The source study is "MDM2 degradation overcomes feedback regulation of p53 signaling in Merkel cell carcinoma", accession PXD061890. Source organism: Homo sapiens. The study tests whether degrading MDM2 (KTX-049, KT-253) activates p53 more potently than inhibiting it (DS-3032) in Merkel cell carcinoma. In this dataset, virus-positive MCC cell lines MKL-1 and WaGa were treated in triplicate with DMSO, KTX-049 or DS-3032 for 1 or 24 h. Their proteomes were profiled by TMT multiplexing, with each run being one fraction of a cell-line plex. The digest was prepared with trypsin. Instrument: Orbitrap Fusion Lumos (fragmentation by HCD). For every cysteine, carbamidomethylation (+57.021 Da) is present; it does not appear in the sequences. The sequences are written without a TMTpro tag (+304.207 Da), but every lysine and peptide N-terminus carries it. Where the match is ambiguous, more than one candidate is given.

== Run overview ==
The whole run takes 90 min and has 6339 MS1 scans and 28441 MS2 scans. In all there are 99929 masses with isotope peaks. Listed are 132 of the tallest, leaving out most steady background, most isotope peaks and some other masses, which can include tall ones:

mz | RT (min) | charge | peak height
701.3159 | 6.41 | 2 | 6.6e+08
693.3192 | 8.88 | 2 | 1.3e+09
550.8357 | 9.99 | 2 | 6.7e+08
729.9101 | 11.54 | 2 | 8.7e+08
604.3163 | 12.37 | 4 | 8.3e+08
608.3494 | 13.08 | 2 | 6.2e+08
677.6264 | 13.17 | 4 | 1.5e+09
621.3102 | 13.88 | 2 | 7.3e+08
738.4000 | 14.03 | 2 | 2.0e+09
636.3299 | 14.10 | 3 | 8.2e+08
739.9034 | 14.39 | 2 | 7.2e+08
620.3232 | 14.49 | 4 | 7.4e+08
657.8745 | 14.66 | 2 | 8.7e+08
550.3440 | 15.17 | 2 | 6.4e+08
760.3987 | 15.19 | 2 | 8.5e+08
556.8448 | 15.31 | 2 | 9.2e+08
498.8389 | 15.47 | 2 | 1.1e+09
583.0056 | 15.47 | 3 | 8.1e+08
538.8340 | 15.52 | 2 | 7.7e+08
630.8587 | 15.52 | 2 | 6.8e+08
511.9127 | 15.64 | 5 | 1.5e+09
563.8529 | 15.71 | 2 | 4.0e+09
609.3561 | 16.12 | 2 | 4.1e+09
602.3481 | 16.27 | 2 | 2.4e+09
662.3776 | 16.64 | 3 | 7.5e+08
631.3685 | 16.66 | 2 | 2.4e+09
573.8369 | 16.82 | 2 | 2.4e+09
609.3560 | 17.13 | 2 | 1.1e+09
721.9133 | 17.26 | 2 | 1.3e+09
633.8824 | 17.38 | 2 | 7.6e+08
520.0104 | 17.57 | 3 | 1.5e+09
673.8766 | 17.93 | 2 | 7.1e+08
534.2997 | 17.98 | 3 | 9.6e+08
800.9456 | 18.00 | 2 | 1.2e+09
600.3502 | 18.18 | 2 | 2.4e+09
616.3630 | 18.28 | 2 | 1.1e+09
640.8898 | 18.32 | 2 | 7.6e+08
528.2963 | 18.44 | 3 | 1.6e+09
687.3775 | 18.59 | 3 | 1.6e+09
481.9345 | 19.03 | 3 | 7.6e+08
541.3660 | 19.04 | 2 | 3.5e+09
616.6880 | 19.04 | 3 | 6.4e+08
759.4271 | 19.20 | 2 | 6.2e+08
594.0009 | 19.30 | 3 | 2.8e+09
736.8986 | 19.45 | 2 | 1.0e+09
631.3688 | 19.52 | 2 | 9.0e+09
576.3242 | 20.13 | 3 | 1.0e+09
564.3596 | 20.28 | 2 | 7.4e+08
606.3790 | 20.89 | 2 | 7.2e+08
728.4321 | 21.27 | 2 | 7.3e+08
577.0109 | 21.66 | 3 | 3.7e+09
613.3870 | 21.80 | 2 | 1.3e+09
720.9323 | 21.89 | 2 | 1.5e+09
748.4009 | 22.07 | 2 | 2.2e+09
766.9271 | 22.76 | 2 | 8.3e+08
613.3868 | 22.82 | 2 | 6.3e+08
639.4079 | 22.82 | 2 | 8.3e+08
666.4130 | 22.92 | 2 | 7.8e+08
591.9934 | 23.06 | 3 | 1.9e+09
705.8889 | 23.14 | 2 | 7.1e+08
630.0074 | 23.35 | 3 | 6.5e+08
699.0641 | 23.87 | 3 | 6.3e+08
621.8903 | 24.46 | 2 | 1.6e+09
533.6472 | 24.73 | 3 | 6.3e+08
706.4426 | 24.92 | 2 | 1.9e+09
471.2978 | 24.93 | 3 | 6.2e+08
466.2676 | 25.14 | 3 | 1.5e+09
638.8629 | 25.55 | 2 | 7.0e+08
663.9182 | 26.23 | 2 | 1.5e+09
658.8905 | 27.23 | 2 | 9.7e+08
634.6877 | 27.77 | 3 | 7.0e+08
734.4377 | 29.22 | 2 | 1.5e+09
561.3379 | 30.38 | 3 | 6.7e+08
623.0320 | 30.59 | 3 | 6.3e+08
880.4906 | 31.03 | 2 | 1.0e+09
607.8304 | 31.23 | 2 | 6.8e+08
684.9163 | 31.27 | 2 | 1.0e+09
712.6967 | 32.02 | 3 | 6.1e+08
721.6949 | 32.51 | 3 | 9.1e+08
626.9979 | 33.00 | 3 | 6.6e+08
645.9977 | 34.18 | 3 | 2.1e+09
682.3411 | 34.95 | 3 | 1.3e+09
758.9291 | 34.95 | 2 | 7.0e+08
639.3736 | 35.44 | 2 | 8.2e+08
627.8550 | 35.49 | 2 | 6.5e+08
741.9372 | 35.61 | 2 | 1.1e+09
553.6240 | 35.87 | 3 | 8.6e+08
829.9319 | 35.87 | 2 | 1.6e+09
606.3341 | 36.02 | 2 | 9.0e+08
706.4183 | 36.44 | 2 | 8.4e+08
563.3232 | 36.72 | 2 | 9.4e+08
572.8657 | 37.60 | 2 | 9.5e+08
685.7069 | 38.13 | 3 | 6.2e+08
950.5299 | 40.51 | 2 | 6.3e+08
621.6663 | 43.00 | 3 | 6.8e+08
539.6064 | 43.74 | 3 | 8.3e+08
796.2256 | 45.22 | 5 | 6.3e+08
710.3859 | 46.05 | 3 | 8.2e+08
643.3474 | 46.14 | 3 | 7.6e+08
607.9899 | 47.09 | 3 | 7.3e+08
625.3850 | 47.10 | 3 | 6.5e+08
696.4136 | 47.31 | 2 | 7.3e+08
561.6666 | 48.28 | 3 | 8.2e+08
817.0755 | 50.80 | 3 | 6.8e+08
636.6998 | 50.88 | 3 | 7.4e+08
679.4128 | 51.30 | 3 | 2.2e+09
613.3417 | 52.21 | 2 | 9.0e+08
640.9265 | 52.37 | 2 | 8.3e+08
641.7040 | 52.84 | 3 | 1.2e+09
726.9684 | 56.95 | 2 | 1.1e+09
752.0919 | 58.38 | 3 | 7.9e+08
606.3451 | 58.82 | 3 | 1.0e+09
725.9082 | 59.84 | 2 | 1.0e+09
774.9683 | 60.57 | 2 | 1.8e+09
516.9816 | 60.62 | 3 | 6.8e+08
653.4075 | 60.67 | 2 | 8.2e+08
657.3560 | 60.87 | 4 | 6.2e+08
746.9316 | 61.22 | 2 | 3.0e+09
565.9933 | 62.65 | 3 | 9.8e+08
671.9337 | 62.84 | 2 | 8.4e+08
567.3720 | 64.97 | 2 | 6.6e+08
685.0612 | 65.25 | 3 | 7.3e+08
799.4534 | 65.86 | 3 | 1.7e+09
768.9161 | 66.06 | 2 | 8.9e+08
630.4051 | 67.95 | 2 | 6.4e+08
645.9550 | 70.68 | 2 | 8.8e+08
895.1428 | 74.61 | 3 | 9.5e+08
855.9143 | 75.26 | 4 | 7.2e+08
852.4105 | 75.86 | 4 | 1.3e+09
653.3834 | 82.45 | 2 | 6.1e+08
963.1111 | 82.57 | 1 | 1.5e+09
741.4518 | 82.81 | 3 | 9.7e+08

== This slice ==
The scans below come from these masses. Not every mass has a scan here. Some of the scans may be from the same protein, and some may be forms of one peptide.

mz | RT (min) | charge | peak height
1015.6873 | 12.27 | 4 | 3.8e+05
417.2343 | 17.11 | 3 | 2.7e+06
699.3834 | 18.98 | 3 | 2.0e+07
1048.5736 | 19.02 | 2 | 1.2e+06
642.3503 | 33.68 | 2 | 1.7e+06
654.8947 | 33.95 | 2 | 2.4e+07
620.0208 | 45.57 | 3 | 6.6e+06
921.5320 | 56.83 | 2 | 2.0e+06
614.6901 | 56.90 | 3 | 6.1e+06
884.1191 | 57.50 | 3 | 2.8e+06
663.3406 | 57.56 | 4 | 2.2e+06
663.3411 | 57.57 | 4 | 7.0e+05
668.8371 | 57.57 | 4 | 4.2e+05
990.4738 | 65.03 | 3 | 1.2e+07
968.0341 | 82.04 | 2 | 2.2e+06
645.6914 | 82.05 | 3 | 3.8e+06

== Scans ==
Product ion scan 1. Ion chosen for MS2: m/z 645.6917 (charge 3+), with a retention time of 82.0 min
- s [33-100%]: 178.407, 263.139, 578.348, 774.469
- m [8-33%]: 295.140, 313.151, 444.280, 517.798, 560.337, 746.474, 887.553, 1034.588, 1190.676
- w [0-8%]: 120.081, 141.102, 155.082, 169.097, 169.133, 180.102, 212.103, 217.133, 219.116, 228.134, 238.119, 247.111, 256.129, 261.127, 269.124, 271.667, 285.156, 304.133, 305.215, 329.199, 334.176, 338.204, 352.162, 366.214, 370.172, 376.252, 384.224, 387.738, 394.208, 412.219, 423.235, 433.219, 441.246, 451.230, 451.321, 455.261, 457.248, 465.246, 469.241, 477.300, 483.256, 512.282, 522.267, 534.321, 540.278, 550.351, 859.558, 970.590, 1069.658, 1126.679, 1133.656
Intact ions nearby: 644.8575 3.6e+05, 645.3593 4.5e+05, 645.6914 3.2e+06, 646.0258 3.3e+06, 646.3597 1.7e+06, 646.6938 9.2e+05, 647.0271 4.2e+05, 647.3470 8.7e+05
Fragment ions:
263.139 → y2
334.176 → y3
376.252 → b1
477.300 → b2
578.348 → b3
774.469 → b5
887.553 → b6
1034.588 → b7
1133.656 → b8
1190.676 → b9
560.337 → b3-18
970.590 → b7-64
1069.658 → b8-64
1126.679 → b9-64
550.351 → a3
746.474 → a5
859.558 → a6
141.102 → int AP-28
155.082 → int GP
169.097 → int AP
212.103 → int GPG
219.116 → int M[+15.9949]V-28
228.134 → int GVA
238.119 → int PGT-18
247.111 → int M[+15.9949]V
256.129 → int PGT
261.127 → int IM[+15.9949]
304.133 → int M[+15.9949]VG
313.151 → int GPGT
412.219 → int PGTGV
457.248 → int PVIM[+15.9949]
483.256 → int PGTGVA
120.081 → immonium F
305.215 → whole tag
Best match: ATTPVIM[+15.9949]VGPGTGVAPF
Confidence: 0.99

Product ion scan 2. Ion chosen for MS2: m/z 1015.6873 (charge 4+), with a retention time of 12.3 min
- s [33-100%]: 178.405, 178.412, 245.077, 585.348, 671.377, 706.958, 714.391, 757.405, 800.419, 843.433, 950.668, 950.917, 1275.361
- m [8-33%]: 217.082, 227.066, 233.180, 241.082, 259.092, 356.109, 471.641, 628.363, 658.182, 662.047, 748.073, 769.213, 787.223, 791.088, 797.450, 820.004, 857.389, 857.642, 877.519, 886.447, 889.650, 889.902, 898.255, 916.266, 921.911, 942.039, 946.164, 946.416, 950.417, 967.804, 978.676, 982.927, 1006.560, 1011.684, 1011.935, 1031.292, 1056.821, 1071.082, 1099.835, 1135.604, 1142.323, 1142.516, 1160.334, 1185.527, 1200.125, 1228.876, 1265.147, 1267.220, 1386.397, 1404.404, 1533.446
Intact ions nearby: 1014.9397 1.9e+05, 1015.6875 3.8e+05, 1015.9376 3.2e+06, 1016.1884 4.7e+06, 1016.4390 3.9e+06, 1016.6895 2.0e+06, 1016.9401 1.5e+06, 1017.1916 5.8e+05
Fragment ions: -
Best match: no peptide assigned

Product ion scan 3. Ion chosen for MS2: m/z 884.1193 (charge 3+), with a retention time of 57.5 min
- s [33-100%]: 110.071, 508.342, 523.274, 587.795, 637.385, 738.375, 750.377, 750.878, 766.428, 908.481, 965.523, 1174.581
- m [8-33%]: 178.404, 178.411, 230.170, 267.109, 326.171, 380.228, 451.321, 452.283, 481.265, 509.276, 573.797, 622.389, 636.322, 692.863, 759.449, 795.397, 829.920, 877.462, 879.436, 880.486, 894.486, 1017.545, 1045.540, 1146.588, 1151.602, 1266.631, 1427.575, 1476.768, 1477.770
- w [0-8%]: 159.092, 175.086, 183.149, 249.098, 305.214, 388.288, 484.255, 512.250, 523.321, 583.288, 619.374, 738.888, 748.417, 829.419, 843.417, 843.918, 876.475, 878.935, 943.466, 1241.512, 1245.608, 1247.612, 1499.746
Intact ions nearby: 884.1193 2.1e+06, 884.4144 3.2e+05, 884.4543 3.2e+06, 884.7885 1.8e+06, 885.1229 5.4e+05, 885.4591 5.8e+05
Fragment ions:
451.321 → y1
508.342 → y2
637.385 → y3
766.428 → y4
894.486 → y5
965.523 → y6
1151.602 → y7
1266.631 → y8
1476.768 → y10
738.888 → y10^2
452.283 → b1
738.375 → b4
795.397 → b5
908.481 → b6
1045.540 → b7
523.274 → b7^2
1174.581 → b8
587.795 → b8^2
636.322 → b9^2
692.863 → b10^2
1499.746 → b11
750.377 → b11^2
843.417 → b12^2
878.935 → b13^2
619.374 → y3-18
748.417 → y4-18
876.475 → y5-18
877.462 → y5-17
880.486 → a6
1017.545 → a7
1146.588 → a8
249.098 → int HE-18
267.109 → int HE
326.171 → int PLD
512.250 → int PLDW
583.288 → int PLDWA
110.071 → immonium H
159.092 → immonium W
305.214 → whole tag
750.878 → b11^2 M+1
843.918 → b12^2 M+1
879.436 → b13^2 M+1
1477.770 → y10 M+1
Best match: FGNDGLHEPLDWAQEEGK
Confidence: 0.99

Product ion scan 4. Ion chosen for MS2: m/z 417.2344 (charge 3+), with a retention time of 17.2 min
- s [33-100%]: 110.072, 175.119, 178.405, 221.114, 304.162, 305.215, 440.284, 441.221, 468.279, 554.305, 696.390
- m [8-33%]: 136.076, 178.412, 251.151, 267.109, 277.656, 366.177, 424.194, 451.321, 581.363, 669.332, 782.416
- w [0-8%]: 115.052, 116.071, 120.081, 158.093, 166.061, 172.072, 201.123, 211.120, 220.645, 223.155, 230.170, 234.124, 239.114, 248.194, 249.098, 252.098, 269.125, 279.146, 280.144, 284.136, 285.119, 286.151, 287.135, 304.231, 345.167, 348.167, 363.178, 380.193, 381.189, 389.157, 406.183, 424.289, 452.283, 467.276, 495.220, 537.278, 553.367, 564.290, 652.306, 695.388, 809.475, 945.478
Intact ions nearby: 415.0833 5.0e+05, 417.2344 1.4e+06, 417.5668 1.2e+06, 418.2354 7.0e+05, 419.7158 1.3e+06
Fragment ions:
175.119 → y1
304.162 → y2
441.221 → y3
221.114 → y3^2
554.305 → y4
277.656 → y4^2
669.332 → y5
782.416 → y6
468.279 → b1
581.363 → b2
696.390 → b3
809.475 → b4
158.093 → y1-17
286.151 → y2-18
287.135 → y2-17
424.194 → y3-17
537.278 → y4-17
652.306 → y5-17
440.284 → a1
553.367 → a2
223.155 → int IH-28
239.114 → int HE-28
249.098 → int HE-18
251.151 → int IH
267.109 → int HE
366.177 → int DIH
380.193 → int IHE
495.220 → int DIHE
110.072 → immonium H
136.076 → immonium Y
305.215 → whole tag
Best match: YLDIHER
Confidence: 0.99

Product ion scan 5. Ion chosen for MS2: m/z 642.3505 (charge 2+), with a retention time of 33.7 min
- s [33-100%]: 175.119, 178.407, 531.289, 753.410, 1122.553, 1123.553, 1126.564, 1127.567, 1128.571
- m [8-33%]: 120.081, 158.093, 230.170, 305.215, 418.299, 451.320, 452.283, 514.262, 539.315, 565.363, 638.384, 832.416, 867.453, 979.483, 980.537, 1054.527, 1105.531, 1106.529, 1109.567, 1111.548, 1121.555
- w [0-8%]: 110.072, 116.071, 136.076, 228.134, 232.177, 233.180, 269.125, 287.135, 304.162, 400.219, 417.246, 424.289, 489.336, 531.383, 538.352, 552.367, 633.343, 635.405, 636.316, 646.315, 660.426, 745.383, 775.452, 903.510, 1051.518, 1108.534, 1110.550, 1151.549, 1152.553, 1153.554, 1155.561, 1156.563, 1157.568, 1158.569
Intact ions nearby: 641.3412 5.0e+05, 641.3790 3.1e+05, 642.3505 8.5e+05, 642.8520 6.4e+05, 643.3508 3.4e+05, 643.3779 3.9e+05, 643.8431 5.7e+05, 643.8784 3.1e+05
Fragment ions:
175.119 → y1
304.162 → y2
417.246 → y3
531.289 → y4
646.315 → y5
745.383 → y6
832.416 → y7
452.283 → b1
539.315 → b2
638.384 → b3
753.410 → b4
867.453 → b5
980.537 → b6
158.093 → y1-17
287.135 → y2-17
400.219 → y3-17
514.262 → y4-17
424.289 → a1
633.343 → prec-18^2
120.081 → immonium F
305.215 → whole tag
Best match: FSVDNLER
Confidence: 0.99

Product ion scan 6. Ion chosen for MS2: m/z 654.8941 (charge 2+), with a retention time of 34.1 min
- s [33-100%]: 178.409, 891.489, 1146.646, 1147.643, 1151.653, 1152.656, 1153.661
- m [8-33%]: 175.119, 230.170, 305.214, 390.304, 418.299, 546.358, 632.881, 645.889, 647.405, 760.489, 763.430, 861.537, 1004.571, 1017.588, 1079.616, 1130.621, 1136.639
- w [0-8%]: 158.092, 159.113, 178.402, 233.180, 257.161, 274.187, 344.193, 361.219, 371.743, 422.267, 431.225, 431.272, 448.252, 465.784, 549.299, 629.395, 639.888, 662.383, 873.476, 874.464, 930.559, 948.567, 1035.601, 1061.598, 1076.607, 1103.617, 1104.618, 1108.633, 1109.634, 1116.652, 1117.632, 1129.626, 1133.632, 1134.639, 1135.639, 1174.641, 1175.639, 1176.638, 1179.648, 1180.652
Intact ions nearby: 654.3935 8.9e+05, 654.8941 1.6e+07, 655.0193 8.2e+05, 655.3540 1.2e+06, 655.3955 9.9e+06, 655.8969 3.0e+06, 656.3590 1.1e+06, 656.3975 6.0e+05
Fragment ions:
175.119 → y1
274.187 → y2
361.219 → y3
448.252 → y4
549.299 → y5
662.383 → y6
763.430 → y7
891.489 → y8
418.299 → b1
546.358 → b2
647.405 → b3
760.489 → b4
861.537 → b5
948.567 → b6
1035.601 → b7
158.092 → y1-17
257.161 → y2-17
344.193 → y3-17
431.225 → y4-17
873.476 → y8-18
874.464 → y8-17
629.395 → b3-18
930.559 → b6-18
1017.588 → b7-18
1116.652 → b8-18
390.304 → a1
645.889 → prec-18^2
305.214 → whole tag
Best match: IQTLTSSVR
Confidence: 0.99

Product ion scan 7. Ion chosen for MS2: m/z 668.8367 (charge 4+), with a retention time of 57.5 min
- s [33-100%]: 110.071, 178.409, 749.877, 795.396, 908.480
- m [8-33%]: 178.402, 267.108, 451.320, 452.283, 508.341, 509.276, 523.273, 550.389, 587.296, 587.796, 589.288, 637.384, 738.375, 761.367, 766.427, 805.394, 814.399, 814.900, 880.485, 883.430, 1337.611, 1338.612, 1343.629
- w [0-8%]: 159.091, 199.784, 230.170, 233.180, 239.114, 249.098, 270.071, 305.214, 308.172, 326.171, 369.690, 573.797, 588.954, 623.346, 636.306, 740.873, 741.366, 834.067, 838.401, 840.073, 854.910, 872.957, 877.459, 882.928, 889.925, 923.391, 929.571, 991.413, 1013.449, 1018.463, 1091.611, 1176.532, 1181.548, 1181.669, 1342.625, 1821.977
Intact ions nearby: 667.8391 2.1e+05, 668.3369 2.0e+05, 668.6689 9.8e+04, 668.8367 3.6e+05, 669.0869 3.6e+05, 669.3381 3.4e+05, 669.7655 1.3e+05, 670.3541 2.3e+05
Relative to scan 3, the neutral mass is about 21.98 Da heavier. The peaks in common include scan 3's b5, b6, b7^2, b8^2, y1, y2, y3 and y4. Moved by the same mass, divided by the ion's charge: that scan's b11^2 to 761.367, b13^2 to 889.925, y10^2 to 749.877.
Fragment ions:
451.320 → y1
508.341 → y2
637.384 → y3
766.427 → y4
749.877 → y10^2
814.399 → y11^2
882.928 → y12^2
588.954 → y12^3
452.283 → b1
623.346 → b3
738.375 → b4
795.396 → b5
908.480 → b6
523.273 → b7^2
587.796 → b8^2
761.367 → b11^2
889.925 → b13^2
877.459 → y5-17
740.873 → y10-18^2
741.366 → y10-17^2
805.394 → y11-18^2
880.485 → a6
239.114 → int HE-28
249.098 → int HE-18
267.108 → int HE
308.172 → int GLH
110.071 → immonium H
159.091 → immonium W
305.214 → whole tag
589.288 → y12^3 M+1
814.900 → y11^2 M+1
883.430 → y12^2 M+1
Best match: FGNDGLHEPLDWAQEEGK with a sodium ion in place of a proton (+21.982 Da) (unlocalised)
Confidence: 0.90

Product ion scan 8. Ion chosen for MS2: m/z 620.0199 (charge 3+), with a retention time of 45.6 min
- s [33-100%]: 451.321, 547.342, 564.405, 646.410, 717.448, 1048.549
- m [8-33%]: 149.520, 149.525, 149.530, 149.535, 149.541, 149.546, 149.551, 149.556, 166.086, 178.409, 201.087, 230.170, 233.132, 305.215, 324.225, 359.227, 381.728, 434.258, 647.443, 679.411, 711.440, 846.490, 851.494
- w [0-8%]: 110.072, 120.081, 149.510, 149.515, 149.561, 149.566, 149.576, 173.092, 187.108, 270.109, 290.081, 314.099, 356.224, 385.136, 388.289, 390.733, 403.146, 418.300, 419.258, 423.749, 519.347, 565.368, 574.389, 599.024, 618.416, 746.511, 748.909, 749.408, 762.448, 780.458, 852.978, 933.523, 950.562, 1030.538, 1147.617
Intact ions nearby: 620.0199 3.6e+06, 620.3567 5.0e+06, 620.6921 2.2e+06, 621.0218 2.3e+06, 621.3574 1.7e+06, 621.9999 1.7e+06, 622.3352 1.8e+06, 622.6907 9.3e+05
Fragment ions:
451.321 → y1
564.405 → y2
711.440 → y3
356.224 → y3^2
434.258 → b1
547.342 → b2
646.410 → b3
717.448 → b4
846.490 → b5
933.523 → b6
1048.549 → b7
1147.617 → b8
647.443 → y3-64
324.225 → y3-64^2
746.511 → y4-64
1030.538 → b7-18
519.347 → a2
618.416 → a3
173.092 → int AE-28
201.087 → int AE
403.146 → int AESD
305.215 → whole tag
Best match: EIVAESDVM[+15.9949]LK
Confidence: 0.99

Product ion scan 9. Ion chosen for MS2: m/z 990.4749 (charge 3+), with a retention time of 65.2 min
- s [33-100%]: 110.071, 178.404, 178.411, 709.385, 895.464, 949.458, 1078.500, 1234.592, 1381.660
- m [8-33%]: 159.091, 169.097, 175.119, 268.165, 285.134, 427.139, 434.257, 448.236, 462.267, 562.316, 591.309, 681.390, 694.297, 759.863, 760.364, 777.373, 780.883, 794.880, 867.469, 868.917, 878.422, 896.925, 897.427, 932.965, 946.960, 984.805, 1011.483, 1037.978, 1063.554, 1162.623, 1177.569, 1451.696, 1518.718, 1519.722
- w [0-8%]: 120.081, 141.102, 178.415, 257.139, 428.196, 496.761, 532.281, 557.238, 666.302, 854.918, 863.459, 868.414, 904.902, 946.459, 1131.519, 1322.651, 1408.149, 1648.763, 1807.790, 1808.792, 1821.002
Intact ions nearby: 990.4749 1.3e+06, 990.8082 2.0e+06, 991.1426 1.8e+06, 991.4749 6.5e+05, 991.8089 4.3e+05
Fragment ions:
175.119 → y1
462.267 → y4
591.309 → y5
777.373 → y7
878.422 → y8
949.458 → y9
1078.500 → y10
1177.569 → y11
1234.592 → y12
1381.660 → y13
1518.718 → y14
759.863 → y14^2
1807.790 → y16
1037.978 → y19^2
434.257 → b1
562.316 → b2
709.385 → b3
895.464 → b4
1063.554 → b6
1162.623 → b7
1322.651 → b8
1451.696 → b9
794.880 → b10^2
868.414 → b11^2
896.925 → b12^2
946.459 → b13^2
681.390 → a3
867.469 → a4
984.805 → prec-17^3
141.102 → int PA-28
169.097 → int PA
257.139 → int HF-28
268.165 → int PAV
285.134 → int HF
427.139 → int CEH
428.196 → int PAVC
557.238 → int PAVCE
694.297 → int PAVCEH
110.071 → immonium H
120.081 → immonium F
159.091 → immonium W
760.364 → y14^2 M+1
868.917 → b11^2 M+1
897.427 → b12^2 M+1
946.960 → b13^2 M+1
1519.722 → y14 M+1
1808.792 → y16 M+1
Best match: EQFWPAVCEHFGVEATGEESSIR
Confidence: 0.99

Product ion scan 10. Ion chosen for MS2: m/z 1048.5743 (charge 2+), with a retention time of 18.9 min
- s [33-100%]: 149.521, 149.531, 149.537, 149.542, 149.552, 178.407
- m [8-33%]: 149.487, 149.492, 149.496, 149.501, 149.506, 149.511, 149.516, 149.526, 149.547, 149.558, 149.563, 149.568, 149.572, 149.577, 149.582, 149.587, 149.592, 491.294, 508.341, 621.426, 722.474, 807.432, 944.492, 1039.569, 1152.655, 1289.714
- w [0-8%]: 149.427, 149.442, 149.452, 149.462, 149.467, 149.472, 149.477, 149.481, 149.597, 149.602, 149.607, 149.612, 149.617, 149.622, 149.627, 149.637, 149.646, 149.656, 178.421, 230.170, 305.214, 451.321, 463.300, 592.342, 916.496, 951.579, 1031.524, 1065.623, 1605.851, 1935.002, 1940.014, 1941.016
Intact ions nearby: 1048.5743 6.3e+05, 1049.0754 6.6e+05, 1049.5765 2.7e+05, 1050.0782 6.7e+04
Fragment ions:
451.321 → y1
508.341 → y2
621.426 → y3
722.474 → y4
951.579 → y6
1065.623 → y7
1152.655 → y8
1289.714 → y9
1605.851 → y12
491.294 → b1
592.342 → b2
807.432 → b4
944.492 → b5
1031.524 → b6
463.300 → a1
916.496 → a5
1039.569 → prec-18^2
305.214 → whole tag
Best match: WTSQHSNTQTLGK
Confidence: 0.90

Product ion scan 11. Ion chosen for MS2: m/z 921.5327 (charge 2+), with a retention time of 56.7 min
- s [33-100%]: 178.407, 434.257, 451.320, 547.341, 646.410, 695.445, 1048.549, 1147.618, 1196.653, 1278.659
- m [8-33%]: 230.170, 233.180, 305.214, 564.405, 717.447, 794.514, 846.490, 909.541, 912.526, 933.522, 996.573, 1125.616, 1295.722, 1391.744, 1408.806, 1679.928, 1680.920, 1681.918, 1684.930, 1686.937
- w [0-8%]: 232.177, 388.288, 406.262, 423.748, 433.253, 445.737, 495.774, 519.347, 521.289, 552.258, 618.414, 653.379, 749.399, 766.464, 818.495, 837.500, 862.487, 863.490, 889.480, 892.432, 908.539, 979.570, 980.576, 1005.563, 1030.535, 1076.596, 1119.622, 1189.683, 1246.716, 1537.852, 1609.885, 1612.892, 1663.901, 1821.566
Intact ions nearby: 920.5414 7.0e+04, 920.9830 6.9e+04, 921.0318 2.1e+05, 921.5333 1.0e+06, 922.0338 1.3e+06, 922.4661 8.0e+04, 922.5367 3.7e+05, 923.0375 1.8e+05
Against scan 8, this peptide measures about 15.99 Da lighter. Recurring here: scan 8's b3, b4, b5, b6, b7, b8, y1 and y2. Shifted by that mass: scan 8's y3 to 695.445.
Fragment ions:
451.320 → y1
564.405 → y2
695.445 → y3
794.514 → y4
909.541 → y5
996.573 → y6
1125.616 → y7
1196.653 → y8
1295.722 → y9
1408.806 → y10
434.257 → b1
547.341 → b2
646.410 → b3
717.447 → b4
846.490 → b5
933.522 → b6
1048.549 → b7
1147.618 → b8
1278.659 → b9
1391.744 → b10
1030.535 → b7-18
406.262 → a1
519.347 → a2
618.414 → a3
818.495 → a5
1119.622 → a8
912.526 → prec-18^2
305.214 → whole tag
Best match: EIVAESDVMLK
Confidence: 0.99

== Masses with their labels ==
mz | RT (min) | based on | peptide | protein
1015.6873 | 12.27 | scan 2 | unassigned | -
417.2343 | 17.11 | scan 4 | YLDIHER | TIMM10
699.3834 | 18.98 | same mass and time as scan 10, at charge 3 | WTSQHSNTQTLGK | LARP1
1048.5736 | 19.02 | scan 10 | WTSQHSNTQTLGK | LARP1
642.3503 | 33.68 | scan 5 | FSVDNLER | LARP1
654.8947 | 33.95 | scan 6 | IQTLTSSVR | POR
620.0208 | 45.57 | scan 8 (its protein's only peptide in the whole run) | EIVAESDVM[+15.9949]LK | NT5C3A (rests on one peptide)
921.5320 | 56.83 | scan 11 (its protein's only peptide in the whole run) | EIVAESDVMLK | NT5C3A (rests on one peptide)
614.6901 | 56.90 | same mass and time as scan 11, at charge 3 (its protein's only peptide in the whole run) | EIVAESDVMLK | NT5C3A (rests on one peptide)
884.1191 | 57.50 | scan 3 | FGNDGLHEPLDWAQEEGK | PUS1
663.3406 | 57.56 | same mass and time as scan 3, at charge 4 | FGNDGLHEPLDWAQEEGK | PUS1
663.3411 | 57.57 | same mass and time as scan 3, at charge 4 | FGNDGLHEPLDWAQEEGK | PUS1
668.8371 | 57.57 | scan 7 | FGNDGLHEPLDWAQEEGK and a sodium ion in place of a proton (+21.982 Da), position not fixed by the fragments | PUS1
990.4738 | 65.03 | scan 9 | EQFWPAVCEHFGVEATGEESSIR | POR
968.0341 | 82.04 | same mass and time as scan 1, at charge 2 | ATTPVIM[+15.9949]VGPGTGVAPF | POR
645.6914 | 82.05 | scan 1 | ATTPVIM[+15.9949]VGPGTGVAPF | POR

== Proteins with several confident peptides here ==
- Scans 1, 6 and 9: 3 peptides of NADPH--cytochrome P450 reductase (POR, P16435). These scans cover residues 57-65, 221-243 and 524-540 of its 677 residues.
- Scans 5 and 10: 2 peptides of La-related protein 1 (LARP1, Q6PKG0). These scans cover residues 415-422 and 1084-1096 of its 1096 residues.